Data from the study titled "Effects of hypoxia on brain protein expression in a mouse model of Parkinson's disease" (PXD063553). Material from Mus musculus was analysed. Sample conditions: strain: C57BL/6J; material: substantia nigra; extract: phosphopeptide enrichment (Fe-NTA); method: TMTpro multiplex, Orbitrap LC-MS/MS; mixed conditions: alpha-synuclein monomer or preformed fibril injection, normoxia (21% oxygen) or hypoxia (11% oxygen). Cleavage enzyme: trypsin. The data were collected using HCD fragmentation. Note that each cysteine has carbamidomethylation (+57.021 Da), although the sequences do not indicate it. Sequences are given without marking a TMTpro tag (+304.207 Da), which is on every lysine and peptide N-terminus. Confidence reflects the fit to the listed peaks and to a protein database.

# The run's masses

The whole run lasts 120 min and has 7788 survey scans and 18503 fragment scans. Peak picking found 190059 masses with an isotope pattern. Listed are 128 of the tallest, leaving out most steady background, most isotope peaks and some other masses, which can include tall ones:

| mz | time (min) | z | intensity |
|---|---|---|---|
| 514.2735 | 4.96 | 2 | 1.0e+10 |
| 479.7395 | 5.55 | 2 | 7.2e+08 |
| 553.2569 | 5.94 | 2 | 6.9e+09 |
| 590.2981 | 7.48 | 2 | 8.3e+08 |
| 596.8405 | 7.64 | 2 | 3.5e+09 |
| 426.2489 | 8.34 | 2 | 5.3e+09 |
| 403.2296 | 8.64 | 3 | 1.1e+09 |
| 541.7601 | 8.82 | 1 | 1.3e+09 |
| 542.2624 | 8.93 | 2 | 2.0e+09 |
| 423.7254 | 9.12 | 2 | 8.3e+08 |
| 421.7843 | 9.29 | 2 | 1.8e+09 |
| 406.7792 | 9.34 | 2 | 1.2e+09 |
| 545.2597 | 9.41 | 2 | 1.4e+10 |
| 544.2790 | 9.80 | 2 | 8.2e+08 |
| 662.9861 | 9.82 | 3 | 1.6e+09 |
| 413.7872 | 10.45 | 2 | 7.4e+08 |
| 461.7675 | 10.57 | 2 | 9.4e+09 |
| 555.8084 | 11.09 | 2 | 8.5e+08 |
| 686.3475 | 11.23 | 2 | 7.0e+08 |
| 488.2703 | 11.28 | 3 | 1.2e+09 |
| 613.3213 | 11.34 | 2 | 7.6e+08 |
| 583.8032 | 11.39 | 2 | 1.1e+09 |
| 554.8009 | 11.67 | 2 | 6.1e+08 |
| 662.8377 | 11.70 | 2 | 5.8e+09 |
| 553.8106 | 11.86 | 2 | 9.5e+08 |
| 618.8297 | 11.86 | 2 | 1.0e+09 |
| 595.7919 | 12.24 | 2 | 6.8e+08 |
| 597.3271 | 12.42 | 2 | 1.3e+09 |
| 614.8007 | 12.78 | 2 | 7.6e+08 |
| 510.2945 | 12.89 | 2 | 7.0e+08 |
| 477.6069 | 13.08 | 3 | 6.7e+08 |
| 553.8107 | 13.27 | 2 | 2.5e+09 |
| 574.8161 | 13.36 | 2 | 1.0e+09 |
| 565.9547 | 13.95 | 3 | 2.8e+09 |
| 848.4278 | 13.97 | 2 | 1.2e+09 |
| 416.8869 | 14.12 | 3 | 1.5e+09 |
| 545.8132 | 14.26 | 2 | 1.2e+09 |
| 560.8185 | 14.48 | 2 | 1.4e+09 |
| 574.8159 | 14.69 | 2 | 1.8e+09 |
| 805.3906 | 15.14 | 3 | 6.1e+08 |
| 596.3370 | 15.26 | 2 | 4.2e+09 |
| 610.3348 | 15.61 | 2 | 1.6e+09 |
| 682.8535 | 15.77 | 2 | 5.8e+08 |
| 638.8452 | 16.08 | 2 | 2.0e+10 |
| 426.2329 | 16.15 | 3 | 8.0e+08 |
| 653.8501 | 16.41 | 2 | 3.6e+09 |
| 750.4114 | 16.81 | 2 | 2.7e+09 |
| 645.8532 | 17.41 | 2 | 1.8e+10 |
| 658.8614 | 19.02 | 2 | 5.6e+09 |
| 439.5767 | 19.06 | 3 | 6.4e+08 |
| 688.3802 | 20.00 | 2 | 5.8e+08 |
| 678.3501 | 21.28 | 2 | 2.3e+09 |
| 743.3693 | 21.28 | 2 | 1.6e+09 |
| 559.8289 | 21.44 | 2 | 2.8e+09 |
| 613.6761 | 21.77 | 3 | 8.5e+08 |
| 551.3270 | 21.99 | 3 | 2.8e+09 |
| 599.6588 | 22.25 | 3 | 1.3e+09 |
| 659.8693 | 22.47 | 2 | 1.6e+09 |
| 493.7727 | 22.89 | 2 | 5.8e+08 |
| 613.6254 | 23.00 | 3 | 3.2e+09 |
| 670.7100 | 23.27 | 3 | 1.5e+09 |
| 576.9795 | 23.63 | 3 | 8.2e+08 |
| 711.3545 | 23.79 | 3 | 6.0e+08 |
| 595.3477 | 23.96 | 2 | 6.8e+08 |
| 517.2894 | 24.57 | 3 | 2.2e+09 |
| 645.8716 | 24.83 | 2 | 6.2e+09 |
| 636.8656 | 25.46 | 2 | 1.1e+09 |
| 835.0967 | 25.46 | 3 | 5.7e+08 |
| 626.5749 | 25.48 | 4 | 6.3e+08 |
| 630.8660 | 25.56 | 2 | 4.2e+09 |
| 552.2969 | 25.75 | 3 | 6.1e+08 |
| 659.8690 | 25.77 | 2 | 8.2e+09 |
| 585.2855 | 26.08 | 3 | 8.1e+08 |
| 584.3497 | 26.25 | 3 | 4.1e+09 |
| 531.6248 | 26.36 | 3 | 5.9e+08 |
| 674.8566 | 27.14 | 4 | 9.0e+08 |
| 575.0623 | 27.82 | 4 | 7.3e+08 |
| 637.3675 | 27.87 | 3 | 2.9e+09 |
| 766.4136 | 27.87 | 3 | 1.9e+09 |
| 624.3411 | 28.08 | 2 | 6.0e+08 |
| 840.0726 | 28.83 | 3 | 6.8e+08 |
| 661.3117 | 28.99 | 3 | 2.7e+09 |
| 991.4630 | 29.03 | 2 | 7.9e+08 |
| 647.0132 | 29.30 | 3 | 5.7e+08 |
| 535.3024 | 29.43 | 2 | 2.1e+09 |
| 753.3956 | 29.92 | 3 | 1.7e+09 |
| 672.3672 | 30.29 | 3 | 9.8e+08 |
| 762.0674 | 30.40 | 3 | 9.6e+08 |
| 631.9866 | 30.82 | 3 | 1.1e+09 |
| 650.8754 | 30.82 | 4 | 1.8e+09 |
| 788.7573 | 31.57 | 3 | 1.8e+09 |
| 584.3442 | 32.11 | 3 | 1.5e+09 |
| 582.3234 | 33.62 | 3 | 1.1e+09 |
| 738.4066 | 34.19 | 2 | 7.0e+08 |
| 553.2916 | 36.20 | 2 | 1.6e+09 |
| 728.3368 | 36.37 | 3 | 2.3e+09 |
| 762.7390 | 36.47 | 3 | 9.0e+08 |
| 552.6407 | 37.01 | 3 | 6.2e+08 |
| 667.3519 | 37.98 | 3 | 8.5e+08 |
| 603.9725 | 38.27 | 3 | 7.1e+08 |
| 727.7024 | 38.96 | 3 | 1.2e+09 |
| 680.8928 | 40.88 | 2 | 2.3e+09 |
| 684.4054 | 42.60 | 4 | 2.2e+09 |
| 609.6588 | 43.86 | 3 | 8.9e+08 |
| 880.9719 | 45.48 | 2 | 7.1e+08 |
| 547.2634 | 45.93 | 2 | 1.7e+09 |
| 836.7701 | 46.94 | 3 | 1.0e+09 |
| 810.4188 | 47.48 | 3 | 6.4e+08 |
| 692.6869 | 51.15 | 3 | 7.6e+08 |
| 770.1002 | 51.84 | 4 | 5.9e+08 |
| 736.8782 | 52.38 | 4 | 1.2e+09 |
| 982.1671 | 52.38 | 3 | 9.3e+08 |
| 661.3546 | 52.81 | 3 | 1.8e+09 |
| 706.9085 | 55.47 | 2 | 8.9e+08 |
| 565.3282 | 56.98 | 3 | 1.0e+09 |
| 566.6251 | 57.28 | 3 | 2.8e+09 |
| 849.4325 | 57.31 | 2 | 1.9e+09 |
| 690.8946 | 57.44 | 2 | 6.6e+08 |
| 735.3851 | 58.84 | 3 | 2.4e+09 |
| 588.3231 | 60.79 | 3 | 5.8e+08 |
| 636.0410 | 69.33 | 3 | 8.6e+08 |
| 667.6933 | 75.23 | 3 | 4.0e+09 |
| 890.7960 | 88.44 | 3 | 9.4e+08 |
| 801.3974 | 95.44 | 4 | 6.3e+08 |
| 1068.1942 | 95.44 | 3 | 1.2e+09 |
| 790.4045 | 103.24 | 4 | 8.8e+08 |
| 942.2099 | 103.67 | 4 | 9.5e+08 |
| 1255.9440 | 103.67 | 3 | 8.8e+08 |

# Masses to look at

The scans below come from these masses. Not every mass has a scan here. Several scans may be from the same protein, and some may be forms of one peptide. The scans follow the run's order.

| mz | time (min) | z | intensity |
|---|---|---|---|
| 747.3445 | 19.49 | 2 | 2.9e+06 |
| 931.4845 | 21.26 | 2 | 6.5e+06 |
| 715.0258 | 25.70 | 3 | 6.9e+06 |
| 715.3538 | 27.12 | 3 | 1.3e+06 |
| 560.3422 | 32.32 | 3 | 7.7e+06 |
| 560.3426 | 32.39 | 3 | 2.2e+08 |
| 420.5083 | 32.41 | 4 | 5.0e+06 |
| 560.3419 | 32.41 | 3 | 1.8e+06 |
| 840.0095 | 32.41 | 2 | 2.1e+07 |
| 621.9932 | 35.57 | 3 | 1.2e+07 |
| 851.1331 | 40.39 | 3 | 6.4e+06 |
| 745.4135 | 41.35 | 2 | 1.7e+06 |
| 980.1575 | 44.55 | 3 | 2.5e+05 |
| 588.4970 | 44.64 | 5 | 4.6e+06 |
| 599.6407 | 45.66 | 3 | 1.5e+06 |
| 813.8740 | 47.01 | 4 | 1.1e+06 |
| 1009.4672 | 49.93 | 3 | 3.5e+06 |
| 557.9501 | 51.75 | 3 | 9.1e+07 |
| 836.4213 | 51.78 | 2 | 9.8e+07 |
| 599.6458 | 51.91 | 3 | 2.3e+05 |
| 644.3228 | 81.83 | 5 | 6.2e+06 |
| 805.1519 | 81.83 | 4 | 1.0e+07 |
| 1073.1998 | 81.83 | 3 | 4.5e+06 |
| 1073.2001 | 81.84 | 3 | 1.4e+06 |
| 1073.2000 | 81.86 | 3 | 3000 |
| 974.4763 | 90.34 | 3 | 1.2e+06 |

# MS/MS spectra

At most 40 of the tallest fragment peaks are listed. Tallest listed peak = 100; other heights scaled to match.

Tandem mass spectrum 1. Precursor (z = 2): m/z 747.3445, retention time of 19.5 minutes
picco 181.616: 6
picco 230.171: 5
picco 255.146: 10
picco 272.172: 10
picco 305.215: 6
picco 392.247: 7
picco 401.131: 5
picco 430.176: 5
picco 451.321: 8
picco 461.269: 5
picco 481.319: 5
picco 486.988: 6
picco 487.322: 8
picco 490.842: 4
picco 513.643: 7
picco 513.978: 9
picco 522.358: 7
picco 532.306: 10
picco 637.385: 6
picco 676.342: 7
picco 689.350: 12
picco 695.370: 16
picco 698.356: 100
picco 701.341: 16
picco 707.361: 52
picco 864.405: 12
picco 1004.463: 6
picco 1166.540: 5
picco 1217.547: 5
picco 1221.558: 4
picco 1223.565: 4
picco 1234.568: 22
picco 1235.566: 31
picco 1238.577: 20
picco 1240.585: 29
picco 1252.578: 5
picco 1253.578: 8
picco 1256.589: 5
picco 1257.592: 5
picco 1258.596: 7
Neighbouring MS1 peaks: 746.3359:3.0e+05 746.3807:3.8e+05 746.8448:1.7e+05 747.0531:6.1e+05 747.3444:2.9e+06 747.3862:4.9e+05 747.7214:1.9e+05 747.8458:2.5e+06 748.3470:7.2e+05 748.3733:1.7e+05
Leading candidate: SAS[Phospho]YPCATPR
Certainty: 0.80
Other candidates: none in contention
Protein: Autophagy-related protein 9A (Atg9a, Q68FE2), if the peptide is right
Fragment ions: y2-NH3 at 255.146, y2 at 272.172, tag ion at 305.215, b1 at 392.247, internal PCAT at 430.176, b3-H3PO4 at 532.306, b4-H3PO4 at 695.370, p-H3PO4++ at 698.356, y6 at 701.341, y7 at 864.405, y9-H3PO4 at 1004.463

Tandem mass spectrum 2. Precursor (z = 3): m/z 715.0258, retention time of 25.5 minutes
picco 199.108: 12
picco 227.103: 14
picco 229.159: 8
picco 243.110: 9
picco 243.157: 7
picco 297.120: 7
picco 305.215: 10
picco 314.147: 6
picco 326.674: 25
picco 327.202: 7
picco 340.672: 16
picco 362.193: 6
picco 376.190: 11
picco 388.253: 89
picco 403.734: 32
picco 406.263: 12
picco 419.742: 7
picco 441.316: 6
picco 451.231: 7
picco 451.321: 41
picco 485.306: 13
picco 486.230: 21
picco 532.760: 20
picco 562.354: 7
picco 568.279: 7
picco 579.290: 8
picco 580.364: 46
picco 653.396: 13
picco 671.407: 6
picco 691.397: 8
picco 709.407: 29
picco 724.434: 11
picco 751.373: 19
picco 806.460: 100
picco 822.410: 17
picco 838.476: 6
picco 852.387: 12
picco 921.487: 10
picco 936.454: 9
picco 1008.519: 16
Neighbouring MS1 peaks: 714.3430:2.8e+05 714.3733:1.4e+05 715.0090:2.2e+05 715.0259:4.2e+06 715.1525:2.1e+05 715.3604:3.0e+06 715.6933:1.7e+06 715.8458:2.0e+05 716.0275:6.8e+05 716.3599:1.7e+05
Leading candidate: T[Phospho]PPAANQASDPEEK
Certainty: 0.99
Other candidates: none in contention
Protein: Purkinje cell protein 4-like protein 1 (Pcp4l1, Q6W8Q3)
Fragment ions: internal PE-CO at 199.108, internal PE at 227.103, internal NQ at 243.110, tag ion at 305.215, internal ANQ at 314.147, y4++ at 403.734, internal PPAAN at 451.231, y1 at 451.321, b2-H3PO4 at 485.306, b1 at 486.230, y2-H2O at 562.354, internal PPAANQ at 579.290, y2 at 580.364, b4-H3PO4 at 653.396, y3-H2O at 691.397, y3 at 709.407, b5-H3PO4 at 724.434, b4 at 751.373, y4 at 806.460, b5 at 822.410, b6-H3PO4 at 838.476, y5 at 921.487, b6 at 936.454, y6 at 1008.519

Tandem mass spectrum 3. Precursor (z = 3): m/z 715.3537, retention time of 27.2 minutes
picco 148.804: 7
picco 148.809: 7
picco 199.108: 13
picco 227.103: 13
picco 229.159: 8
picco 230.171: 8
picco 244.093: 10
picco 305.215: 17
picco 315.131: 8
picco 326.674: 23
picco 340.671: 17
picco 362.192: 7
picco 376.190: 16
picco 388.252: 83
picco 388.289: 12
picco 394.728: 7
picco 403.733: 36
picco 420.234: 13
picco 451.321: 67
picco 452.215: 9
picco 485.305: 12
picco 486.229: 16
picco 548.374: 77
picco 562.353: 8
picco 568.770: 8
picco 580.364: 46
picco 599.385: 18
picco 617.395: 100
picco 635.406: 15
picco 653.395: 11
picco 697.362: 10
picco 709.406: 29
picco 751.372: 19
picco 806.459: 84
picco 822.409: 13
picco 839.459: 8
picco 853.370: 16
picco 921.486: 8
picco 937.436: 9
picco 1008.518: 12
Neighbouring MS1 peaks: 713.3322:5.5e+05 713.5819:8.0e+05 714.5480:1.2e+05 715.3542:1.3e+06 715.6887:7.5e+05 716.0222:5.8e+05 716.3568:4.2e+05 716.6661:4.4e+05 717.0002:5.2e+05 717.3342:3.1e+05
Relative to scan 2, the neutral mass is about 0.98 Da heavier. Shared peaks include scan 2's b5, y1, y2, y3, y4, y4++, y5 and y6. Moved by the same mass: scan 2's b6 to 937.436.
Leading candidate: T[Phospho]PPAAN[Deamidated]QASDPEEK
Certainty: 0.90
Other candidates: none in contention
Protein: Purkinje cell protein 4-like protein 1 (Pcp4l1, Q6W8Q3)
Fragment ions: internal PE-CO at 199.108, internal PE at 227.103, internal N[Deamidated]Q at 244.093, tag ion at 305.215, internal AN[Deamidated]Q at 315.131, y4-H2O++ at 394.728, y4++ at 403.733, y1 at 451.321, internal PPAAN[Deamidated] at 452.215, b2-H3PO4 at 485.305, b1 at 486.229, y2-H2O at 562.353, y2 at 580.364, b4-H3PO4 at 653.395, y3 at 709.406, b4 at 751.372, y4 at 806.459, b5 at 822.409, b6-H3PO4 at 839.459, y5 at 921.486, b6 at 937.436, y6 at 1008.518

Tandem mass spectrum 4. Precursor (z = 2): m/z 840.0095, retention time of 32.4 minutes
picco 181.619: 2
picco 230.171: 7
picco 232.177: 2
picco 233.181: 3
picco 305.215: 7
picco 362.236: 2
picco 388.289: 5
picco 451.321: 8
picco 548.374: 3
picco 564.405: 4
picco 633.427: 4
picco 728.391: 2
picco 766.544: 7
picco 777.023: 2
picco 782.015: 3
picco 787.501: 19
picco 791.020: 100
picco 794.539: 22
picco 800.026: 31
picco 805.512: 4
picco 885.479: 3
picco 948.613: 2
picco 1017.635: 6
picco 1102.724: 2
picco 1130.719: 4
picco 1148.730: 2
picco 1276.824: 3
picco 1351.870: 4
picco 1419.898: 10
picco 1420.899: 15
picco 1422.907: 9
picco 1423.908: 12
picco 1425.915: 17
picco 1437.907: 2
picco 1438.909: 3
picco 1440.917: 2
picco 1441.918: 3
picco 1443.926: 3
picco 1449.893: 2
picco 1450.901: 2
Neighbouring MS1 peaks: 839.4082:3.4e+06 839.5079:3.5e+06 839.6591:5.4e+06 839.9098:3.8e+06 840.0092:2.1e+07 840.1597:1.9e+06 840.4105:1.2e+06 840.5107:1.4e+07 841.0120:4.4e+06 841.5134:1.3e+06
Leading candidate: GKPGS[Phospho]IK
Certainty: 0.99
Other candidates: none in contention
Protein: Purkinje cell protein 4-like protein 1 (Pcp4l1, Q6W8Q3)
Fragment ions: tag ion at 305.215, b1 at 362.236, y1 at 451.321, y2 at 564.405, y3-H3PO4 at 633.427, a2 at 766.544, y5-H3PO4 at 787.501, p-H3PO4++ at 791.020, b2 at 794.539, y5 at 885.479, b4 at 948.613, b5-H3PO4 at 1017.635, b6-H3PO4 at 1130.719

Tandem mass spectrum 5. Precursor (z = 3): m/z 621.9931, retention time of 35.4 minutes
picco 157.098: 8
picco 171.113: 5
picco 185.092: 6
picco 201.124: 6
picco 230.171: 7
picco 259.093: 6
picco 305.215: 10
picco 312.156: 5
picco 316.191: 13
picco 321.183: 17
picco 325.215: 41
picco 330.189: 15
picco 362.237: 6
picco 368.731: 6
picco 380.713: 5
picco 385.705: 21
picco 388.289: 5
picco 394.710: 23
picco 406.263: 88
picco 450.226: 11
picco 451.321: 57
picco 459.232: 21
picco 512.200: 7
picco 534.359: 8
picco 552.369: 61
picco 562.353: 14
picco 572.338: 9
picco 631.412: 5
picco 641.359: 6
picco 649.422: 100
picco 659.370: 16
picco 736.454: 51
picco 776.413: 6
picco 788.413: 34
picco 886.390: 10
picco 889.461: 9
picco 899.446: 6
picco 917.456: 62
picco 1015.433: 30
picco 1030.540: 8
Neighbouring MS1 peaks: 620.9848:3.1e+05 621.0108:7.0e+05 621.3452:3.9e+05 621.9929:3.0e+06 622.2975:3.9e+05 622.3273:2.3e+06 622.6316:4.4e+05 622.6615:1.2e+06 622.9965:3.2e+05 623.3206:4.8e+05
Leading candidate: TPS[Phospho]SEEISPTK
Certainty: 0.70
Other candidates: TPSS[Phospho]EEISPTK, 0.30
Same sequence; the site is what is uncertain.
Protein: RalA-binding protein 1 (Ralbp1, Q62172)
Fragment ions (top candidate): internal SP-CO at 157.098, internal SP at 185.092, internal IS at 201.124, internal EE at 259.093, tag ion at 305.215, y3++ at 325.215, y4++ at 368.731, b1 at 406.263, y1 at 451.321, y2-H2O at 534.359, y2 at 552.369, b3-H3PO4 at 572.338, y3-H2O at 631.412, y3 at 649.422, b4-H3PO4 at 659.370, y4 at 736.454, b5-H3PO4 at 788.413, b5 at 886.390, b6-H3PO4 at 917.456, b6 at 1015.433, b7-H3PO4 at 1030.540

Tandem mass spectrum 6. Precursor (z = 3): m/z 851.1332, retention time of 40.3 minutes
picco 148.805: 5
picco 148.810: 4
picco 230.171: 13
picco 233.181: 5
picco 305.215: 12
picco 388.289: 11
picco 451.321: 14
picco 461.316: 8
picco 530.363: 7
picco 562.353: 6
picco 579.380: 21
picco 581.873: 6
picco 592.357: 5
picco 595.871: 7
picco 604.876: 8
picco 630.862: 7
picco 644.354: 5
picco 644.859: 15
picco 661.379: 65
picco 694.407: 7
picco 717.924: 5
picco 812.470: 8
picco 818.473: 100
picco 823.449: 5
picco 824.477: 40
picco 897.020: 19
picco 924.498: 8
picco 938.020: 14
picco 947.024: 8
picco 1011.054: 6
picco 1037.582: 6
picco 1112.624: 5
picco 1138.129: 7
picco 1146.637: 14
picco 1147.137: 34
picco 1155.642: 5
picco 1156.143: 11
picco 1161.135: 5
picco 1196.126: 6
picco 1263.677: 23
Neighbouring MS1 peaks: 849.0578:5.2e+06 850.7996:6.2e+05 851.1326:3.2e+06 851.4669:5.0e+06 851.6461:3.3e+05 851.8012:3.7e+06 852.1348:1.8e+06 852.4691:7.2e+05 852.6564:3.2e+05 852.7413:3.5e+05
Leading candidate: RMS[Phospho]PKPELTEDQK
Certainty: 0.99
Other candidates: none in contention
Protein: Centrin-2 (Cetn2, Q9R1K9)
Fragment ions: tag ion at 305.215, y1 at 451.321, b1 at 461.316, internal PK at 530.363, y2-NH3 at 562.353, y2 at 579.380, b2 at 592.357, b5-H3PO4++ at 595.871, b5++ at 644.859, b3-H3PO4 at 661.379, y3 at 694.407, p-H3PO4+++ at 818.473, y4 at 823.449, y10++ at 897.020, y5 at 924.498, b11-H3PO4++ at 938.020, y6 at 1037.582, y8 at 1263.677

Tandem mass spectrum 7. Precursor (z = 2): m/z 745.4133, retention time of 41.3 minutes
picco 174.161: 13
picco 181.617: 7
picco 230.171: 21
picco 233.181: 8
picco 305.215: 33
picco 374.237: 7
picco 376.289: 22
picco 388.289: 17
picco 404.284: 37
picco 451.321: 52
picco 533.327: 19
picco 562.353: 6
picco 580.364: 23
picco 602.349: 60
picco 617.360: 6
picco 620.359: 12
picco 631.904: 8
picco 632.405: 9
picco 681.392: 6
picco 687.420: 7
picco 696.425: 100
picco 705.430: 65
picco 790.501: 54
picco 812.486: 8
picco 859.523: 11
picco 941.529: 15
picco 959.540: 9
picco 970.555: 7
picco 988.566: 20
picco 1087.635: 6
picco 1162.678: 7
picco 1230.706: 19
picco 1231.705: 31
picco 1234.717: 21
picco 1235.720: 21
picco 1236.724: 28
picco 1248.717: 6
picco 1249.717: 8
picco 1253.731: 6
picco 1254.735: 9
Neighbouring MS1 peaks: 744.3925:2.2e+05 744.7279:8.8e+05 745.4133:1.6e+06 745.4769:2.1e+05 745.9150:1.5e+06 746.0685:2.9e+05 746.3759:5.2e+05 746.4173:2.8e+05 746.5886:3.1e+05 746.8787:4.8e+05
Leading candidate: VES[Phospho]PLEK
Certainty: 0.99
Other candidates: none in contention
Protein: Phospholipid phosphatase-related protein type 5 (Plppr5, Q8BJ52)
Fragment ions: tag ion at 305.215, a1 at 376.289, b1 at 404.284, y1 at 451.321, b2 at 533.327, y2-H2O at 562.353, y2 at 580.364, b3-H3PO4 at 602.349, p-H3PO4++ at 696.425, y4 at 790.501, b5-H3PO4 at 812.486, y5-H3PO4 at 859.523, b6-H3PO4 at 941.529, y6-H3PO4 at 988.566

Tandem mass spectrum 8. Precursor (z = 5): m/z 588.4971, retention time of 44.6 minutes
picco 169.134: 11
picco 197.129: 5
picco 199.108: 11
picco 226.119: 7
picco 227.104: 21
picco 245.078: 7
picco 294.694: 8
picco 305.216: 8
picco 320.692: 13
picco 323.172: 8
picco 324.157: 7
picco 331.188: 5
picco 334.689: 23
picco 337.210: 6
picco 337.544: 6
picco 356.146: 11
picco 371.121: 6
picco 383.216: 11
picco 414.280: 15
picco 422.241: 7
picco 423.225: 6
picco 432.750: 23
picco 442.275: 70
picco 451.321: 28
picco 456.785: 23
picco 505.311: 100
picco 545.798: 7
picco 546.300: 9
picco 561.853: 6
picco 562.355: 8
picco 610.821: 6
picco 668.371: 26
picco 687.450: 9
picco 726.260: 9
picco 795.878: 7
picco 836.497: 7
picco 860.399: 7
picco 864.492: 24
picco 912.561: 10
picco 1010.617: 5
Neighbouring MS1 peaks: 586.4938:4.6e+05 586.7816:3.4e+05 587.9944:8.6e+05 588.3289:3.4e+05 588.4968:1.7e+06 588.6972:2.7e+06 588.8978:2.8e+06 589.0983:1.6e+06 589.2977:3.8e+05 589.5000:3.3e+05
Leading candidate: HPEPVPEEGS[Phospho]EDELPPQVHK
Certainty: 0.99
Other candidates: none in contention
Protein: Autophagy-related protein 9A (Atg9a, Q68FE2)
Fragment ions: internal PV-CO at 169.134, internal PV at 197.129, internal PE-CO at 199.108, internal PQ at 226.119, internal PE at 227.104, internal ED at 245.078, y2++ at 294.694, tag ion at 305.216, internal PPQ at 323.172, internal PEP at 324.157, b3++ at 334.689, y6+++ at 337.210, y6+++ M+1 at 337.544, internal PEE at 356.146, b4++ at 383.216, a1 at 414.280, internal PPQV at 422.241, internal PEPV at 423.225, b5++ at 432.750, b1 at 442.275, y1 at 451.321, y5++ at 456.785, y6++ at 505.311, b7++ at 545.798, b7++ M+1 at 546.300, y7++ at 561.853, b3 at 668.371, y3 at 687.450, a5 at 836.497, b5 at 864.492, y5 at 912.561

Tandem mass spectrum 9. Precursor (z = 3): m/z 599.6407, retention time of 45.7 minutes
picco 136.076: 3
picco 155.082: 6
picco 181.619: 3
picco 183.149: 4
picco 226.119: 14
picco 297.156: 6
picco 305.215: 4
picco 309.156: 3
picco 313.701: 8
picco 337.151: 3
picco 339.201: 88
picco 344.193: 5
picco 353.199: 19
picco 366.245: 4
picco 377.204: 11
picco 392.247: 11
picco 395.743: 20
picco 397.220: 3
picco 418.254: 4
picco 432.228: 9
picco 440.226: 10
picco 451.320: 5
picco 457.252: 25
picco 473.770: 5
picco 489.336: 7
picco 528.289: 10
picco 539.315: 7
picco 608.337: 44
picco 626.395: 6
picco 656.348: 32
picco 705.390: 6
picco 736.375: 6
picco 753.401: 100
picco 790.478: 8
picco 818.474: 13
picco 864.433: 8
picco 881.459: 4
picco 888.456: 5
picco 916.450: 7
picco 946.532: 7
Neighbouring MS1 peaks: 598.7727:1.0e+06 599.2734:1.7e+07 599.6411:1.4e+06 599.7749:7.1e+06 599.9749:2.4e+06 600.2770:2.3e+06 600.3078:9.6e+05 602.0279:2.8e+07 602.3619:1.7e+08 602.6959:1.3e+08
Leading candidate: SFS[Phospho]PLQPGAAPQGR
Certainty: 0.99
Other candidates: none in contention
Protein: Autophagy-related protein 9A (Atg9a, Q68FE2)
Fragment ions: internal PG at 155.082, internal QP at 226.119, internal APQ at 297.156, tag ion at 305.215, internal PLQ at 339.201, y8++ at 377.204, b1 at 392.247, y4-NH3 at 440.226, y4 at 457.252, y5 at 528.289, b2 at 539.315, b3-H3PO4 at 608.337, y7 at 656.348, b4-H3PO4 at 705.390, y8-NH3 at 736.375, y8 at 753.401, b5-H3PO4 at 818.474, y9-NH3 at 864.433, y9 at 881.459, a5 at 888.456, b5 at 916.450, b6-H3PO4 at 946.532

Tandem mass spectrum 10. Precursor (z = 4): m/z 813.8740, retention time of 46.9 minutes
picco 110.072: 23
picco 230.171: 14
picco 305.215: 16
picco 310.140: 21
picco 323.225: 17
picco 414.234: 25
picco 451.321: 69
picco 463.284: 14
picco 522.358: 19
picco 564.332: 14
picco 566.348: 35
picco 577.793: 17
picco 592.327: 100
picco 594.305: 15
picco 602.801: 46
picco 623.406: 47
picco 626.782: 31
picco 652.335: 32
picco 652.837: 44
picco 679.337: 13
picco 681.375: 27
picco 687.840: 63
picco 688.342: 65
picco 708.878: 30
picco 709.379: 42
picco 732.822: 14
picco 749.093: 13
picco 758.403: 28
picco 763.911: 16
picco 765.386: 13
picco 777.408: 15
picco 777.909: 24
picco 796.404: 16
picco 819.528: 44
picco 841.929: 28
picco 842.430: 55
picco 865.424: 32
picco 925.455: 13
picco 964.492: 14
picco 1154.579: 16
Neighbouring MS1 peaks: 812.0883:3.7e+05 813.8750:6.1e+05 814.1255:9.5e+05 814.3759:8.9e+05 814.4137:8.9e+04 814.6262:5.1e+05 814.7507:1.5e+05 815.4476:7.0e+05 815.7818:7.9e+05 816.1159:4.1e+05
Leading candidate: TGEPS[Phospho]PPHDVLHEPPDTVS[Phospho]DDDK
Certainty: 0.99
Other candidates: none in contention
Protein: RalA-binding protein 1 (Ralbp1, Q62172)
Fragment ions: imm(H) at 110.072, tag ion at 305.215, internal PPD at 310.140, y1 at 451.321, b2 at 463.284, a3 at 564.332, y2 at 566.348, b3 at 592.327, b9-H3PO4++ at 602.801, b10-H3PO4++ at 652.335, b10-H3PO4++ M+1 at 652.837, y3 at 681.375, y10-H3PO4++ at 687.840, y10-H3PO4++ M+1 at 688.342, b11-H3PO4++ at 708.878, b11-H3PO4++ M+1 at 709.379, b5-H3PO4 at 758.403, b12-H3PO4++ at 777.408, b12-H3PO4++ M+1 at 777.909, y4 at 796.404, b13-H3PO4++ at 841.929, b13-H3PO4++ M+1 at 842.430, y5-H3PO4 at 865.424, y6-H3PO4 at 964.492

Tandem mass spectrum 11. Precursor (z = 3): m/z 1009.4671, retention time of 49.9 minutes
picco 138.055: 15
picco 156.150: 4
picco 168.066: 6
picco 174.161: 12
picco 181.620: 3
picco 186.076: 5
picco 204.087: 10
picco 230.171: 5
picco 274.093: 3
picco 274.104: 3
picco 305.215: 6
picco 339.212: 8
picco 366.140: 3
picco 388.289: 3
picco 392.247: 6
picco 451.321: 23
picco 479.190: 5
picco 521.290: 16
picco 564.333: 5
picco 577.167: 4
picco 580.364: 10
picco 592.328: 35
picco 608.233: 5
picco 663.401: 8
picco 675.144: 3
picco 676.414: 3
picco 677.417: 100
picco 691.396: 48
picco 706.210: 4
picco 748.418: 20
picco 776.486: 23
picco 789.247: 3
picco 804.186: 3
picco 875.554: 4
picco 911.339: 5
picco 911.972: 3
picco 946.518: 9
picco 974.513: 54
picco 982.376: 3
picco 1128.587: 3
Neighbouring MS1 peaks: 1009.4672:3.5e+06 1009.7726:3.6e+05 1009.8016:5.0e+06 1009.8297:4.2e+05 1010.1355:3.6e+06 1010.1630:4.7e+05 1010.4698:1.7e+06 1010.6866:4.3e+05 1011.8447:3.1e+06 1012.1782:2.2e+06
Leading candidate: SEAVGPEPGS[Phospho]SGEETS[Phospho]DAVVPEK
Certainty: 0.25
Other candidates: SEAVGPEPGSS[Phospho]GEETS[Phospho]DAVVPEK, 0.25; SEAVGPEPGS[Phospho]S[Phospho]GEETSDAVVPEK, 0.15; SEAVGPEPGSSGEET[Phospho]S[Phospho]DAVVPEK, 0.10
Same sequence; the site is what is uncertain.
Protein: Protein FAM13C (Fam13c, Q9DBR2), if the peptide is right
Fragment ions (top candidate): internal SGE at 274.104, tag ion at 305.215, y3++ at 339.212, b1 at 392.247, y1 at 451.321, b2 at 521.290, a3 at 564.333, y2 at 580.364, b3 at 592.328, a4 at 663.401, y3 at 677.417, b4 at 691.396, b5 at 748.418, y4 at 776.486, y5 at 875.554, a7 at 946.518, b7 at 974.513, b9 at 1128.587

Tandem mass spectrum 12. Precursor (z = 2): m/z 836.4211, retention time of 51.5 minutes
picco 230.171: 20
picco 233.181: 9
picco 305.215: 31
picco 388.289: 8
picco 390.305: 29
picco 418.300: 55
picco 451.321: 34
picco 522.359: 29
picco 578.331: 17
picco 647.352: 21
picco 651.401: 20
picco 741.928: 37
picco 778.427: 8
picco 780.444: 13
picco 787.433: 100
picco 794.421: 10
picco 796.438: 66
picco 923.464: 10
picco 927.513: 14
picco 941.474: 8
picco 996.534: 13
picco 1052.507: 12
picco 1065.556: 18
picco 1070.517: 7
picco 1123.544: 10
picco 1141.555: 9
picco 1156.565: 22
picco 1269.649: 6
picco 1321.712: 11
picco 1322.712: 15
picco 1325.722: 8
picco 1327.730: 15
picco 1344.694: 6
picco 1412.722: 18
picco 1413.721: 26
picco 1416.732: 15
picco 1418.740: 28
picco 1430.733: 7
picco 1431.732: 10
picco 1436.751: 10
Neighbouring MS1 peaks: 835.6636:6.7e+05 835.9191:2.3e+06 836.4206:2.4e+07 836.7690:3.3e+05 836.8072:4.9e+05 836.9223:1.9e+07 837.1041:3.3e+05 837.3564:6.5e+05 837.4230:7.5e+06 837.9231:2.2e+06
Leading candidate: ICS[Phospho]FEEAK
Certainty: 0.99
Other candidates: none in contention
Protein: Serine/threonine-protein phosphatase 2B catalytic subunit beta isoform (Ppp3cb, P48453)
Fragment ions: tag ion at 305.215, a1 at 390.305, b1 at 418.300, y1 at 451.321, y2 at 522.359, b2 at 578.331, b3-H3PO4 at 647.352, y3 at 651.401, y4 at 780.444, p-H3PO4++ at 787.433, b4-H3PO4 at 794.421, b5-H3PO4 at 923.464, y5 at 927.513, y6-H3PO4 at 996.534, b6-H3PO4 at 1052.507, b7-H3PO4 at 1123.544, y7-H3PO4 at 1156.565

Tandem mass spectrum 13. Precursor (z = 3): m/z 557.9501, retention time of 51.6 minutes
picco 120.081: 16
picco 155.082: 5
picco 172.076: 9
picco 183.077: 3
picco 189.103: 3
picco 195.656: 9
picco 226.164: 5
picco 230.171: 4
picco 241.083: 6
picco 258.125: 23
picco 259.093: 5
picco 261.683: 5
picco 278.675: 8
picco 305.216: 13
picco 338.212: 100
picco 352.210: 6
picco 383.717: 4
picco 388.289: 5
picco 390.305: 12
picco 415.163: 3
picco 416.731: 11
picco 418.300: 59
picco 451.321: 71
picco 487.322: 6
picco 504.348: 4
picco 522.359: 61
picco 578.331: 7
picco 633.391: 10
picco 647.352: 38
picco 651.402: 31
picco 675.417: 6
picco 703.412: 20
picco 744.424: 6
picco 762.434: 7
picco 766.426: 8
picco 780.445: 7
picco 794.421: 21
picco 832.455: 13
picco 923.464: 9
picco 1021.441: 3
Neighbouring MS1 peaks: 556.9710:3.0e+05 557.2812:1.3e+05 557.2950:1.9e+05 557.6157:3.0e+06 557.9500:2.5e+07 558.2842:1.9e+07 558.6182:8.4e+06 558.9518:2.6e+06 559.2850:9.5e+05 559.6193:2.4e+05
Same neutral mass as scan 12, in a different charge state and at about the same time. The peaks in common include that scan's b1, b2, y1, y2, y3 and y4.
Leading candidate: ICS[Phospho]FEEAK
Certainty: 0.99
Other candidates: none in contention
Protein: Serine/threonine-protein phosphatase 2B catalytic subunit beta isoform (Ppp3cb, P48453)
Fragment ions: imm(F) at 120.081, y1++ at 226.164, internal EE-H2O at 241.083, internal EE at 259.093, y2++ at 261.683, tag ion at 305.216, a1 at 390.305, b1 at 418.300, y1 at 451.321, y2-H2O at 504.348, y2 at 522.359, b2 at 578.331, y3-H2O at 633.391, b3-H3PO4 at 647.352, y3 at 651.402, y4-H2O at 762.434, y4 at 780.445, b4-H3PO4 at 794.421, b5-H3PO4 at 923.464, b5 at 1021.441

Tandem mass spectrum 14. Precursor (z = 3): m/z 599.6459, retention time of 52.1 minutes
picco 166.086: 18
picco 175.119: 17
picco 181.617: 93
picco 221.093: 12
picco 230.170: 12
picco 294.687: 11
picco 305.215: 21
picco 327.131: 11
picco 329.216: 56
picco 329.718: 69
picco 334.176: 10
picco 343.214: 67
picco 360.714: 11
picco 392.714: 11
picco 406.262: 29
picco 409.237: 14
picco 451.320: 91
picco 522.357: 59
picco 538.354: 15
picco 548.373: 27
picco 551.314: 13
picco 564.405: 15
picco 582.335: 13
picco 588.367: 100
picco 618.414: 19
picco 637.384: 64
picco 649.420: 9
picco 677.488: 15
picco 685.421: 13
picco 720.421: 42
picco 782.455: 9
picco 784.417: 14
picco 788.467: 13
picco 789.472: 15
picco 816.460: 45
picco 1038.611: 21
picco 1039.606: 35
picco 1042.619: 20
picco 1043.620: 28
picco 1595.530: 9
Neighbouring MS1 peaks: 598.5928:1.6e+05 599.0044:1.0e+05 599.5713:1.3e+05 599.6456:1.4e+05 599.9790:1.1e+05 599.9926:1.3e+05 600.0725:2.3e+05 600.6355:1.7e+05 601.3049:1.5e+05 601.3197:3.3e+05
Leading candidate: TIS[Phospho]PMVM[Oxidation]DAK
Certainty: 0.99
Other candidates: none in contention
Protein: Vinculin (Vcl, Q64727)
Fragment ions: tag ion at 305.215, y4-CH4SO++ at 360.714, y4++ at 392.714, b1 at 406.262, y1 at 451.320, y2 at 522.357, b3-H3PO4 at 588.367, y3 at 637.384, b4-H3PO4 at 685.421, y4-CH4SO at 720.421, y4 at 784.417, b5-H3PO4 at 816.460

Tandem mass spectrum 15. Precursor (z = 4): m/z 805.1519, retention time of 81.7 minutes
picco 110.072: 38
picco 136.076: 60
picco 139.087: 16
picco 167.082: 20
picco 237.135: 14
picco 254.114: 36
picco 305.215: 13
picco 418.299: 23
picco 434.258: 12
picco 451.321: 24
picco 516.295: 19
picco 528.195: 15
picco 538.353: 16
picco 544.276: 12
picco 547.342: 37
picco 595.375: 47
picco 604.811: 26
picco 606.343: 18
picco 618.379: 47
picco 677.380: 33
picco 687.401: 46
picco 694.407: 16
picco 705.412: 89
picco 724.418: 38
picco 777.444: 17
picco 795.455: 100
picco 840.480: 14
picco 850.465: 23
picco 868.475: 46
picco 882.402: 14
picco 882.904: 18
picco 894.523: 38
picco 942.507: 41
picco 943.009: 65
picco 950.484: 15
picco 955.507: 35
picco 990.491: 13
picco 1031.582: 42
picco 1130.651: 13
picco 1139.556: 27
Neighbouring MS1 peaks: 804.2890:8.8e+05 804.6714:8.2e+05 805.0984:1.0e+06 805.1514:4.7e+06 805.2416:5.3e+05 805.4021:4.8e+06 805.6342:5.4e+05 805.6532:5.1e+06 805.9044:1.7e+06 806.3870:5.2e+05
Leading candidate: LEASYSDS[Phospho]PPGEEDLLVHVAEGSK
Certainty: 0.98
Other candidates: none in contention
Protein: Autophagy-related protein 9A (Atg9a, Q68FE2)
Fragment ions: imm(H) at 110.072, imm(Y) at 136.076, internal VH at 237.135, tag ion at 305.215, b1 at 418.299, y1 at 451.321, y7++ at 516.295, internal PGEED at 528.195, y2 at 538.353, b2 at 547.342, y3 at 595.375, b3 at 618.379, b4-H2O at 687.401, b4 at 705.412, y4 at 724.418, y5-H2O at 777.444, y5 at 795.455, a5 at 840.480, b5-H2O at 850.465, b5 at 868.475, y6 at 894.523, y15++ at 942.507, y15++ M+1 at 943.009, b6 at 955.507, y7 at 1031.582, y8 at 1130.651, b8-H3PO4 at 1139.556

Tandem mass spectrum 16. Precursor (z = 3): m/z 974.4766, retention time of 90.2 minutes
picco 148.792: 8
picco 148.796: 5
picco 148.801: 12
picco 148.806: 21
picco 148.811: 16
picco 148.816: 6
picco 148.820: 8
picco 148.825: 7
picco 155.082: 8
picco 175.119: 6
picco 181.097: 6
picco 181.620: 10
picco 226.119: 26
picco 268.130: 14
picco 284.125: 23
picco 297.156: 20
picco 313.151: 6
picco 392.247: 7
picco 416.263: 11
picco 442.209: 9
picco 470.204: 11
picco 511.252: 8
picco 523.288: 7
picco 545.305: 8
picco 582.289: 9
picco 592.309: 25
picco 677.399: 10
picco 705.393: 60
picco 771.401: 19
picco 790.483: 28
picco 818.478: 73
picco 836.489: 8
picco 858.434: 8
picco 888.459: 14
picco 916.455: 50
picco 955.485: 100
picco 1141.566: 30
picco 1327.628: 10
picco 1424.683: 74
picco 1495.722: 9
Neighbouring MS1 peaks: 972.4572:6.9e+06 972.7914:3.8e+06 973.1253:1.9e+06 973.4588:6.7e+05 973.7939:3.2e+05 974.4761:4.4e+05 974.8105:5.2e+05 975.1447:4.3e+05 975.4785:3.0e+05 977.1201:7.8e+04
Leading candidate: SMS[Phospho]LIPTSPQAPGEWPSPEELGAR
Certainty: 0.99
Other candidates: none in contention
Protein: Protein Smaug homolog 2 (Samd4b, Q80XS6)
Fragment ions: internal PG at 155.082, y1 at 175.119, internal PQ at 226.119, internal PGE at 284.125, internal PQA at 297.156, internal SPQ at 313.151, b1 at 392.247, y4 at 416.263, internal PGEW at 470.204, internal PTSPQ at 511.252, b2 at 523.288, y5 at 545.305, internal PTSPQA at 582.289, b3-H3PO4 at 592.309, b4-H3PO4 at 705.393, y7 at 771.401, b5-H3PO4 at 818.478, y8 at 858.434, a5 at 888.459, b5 at 916.455, y9 at 955.485, y10 at 1141.566, y12 at 1327.628, y13 at 1424.683, y14 at 1495.722

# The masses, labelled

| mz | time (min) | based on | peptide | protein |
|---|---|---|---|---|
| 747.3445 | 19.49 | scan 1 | SAS[Phospho]YPCATPR (uncertain) | Atg9a, if the peptide is right |
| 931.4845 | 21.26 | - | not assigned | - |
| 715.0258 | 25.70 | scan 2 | T[Phospho]PPAANQASDPEEK | Pcp4l1 |
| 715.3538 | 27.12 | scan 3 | T[Phospho]PPAAN[Deamidated]QASDPEEK | Pcp4l1 |
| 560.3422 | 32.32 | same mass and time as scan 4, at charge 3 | GKPGS[Phospho]IK | Pcp4l1 |
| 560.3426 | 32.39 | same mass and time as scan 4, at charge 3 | GKPGS[Phospho]IK | Pcp4l1 |
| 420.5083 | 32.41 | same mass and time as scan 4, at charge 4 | GKPGS[Phospho]IK | Pcp4l1 |
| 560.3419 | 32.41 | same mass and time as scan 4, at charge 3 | GKPGS[Phospho]IK | Pcp4l1 |
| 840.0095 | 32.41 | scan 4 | GKPGS[Phospho]IK | Pcp4l1 |
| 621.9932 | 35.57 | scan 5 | TPS[Phospho]SEEISPTK (site uncertain) | Ralbp1 |
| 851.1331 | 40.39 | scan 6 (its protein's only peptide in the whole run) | RMS[Phospho]PKPELTEDQK | Cetn2 (rests on one peptide) |
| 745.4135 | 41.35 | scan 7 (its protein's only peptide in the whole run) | VES[Phospho]PLEK | Plppr5 (rests on one peptide) |
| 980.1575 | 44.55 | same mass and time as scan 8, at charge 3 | HPEPVPEEGS[Phospho]EDELPPQVHK | Atg9a |
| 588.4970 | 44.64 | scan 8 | HPEPVPEEGS[Phospho]EDELPPQVHK | Atg9a |
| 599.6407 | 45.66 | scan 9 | SFS[Phospho]PLQPGAAPQGR | Atg9a |
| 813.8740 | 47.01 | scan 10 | TGEPS[Phospho]PPHDVLHEPPDTVS[Phospho]DDDK | Ralbp1 |
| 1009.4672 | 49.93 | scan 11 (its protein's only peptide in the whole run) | SEAVGPEPGS[Phospho]SGEETS[Phospho]DAVVPEK (only a guess) | Fam13c, if the peptide is right (rests on one peptide) |
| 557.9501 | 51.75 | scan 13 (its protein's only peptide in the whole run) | ICS[Phospho]FEEAK | Ppp3cb (rests on one peptide) |
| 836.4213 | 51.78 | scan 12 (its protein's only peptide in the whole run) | ICS[Phospho]FEEAK | Ppp3cb (rests on one peptide) |
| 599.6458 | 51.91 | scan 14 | TIS[Phospho]PMVM[Oxidation]DAK | Vcl |
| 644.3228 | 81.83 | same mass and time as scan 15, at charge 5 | LEASYSDS[Phospho]PPGEEDLLVHVAEGSK | Atg9a |
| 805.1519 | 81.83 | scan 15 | LEASYSDS[Phospho]PPGEEDLLVHVAEGSK | Atg9a |
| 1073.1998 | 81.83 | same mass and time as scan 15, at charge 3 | LEASYSDS[Phospho]PPGEEDLLVHVAEGSK | Atg9a |
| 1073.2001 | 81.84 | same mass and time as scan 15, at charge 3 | LEASYSDS[Phospho]PPGEEDLLVHVAEGSK | Atg9a |
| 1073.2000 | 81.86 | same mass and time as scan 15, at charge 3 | LEASYSDS[Phospho]PPGEEDLLVHVAEGSK | Atg9a |
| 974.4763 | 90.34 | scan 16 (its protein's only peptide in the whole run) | SMS[Phospho]LIPTSPQAPGEWPSPEELGAR | Samd4b (rests on one peptide) |

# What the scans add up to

- Scans 2, 3 and 4: 2 peptides of Purkinje cell protein 4-like protein 1 (Pcp4l1, Q6W8Q3). These scans cover residues 8-28 of its 68 residues.
- Scans 5 and 10: 2 peptides of RalA-binding protein 1 (Ralbp1, Q62172). These scans cover residues 27-37 and 44-66 of its 648 residues.
- Scans 8, 9 and 15: 3 peptides of Autophagy-related protein 9A (Atg9a, Q68FE2). These scans cover residues 11-34, 654-667 and 819-838 of its 839 residues. Scan 1 may belong here too.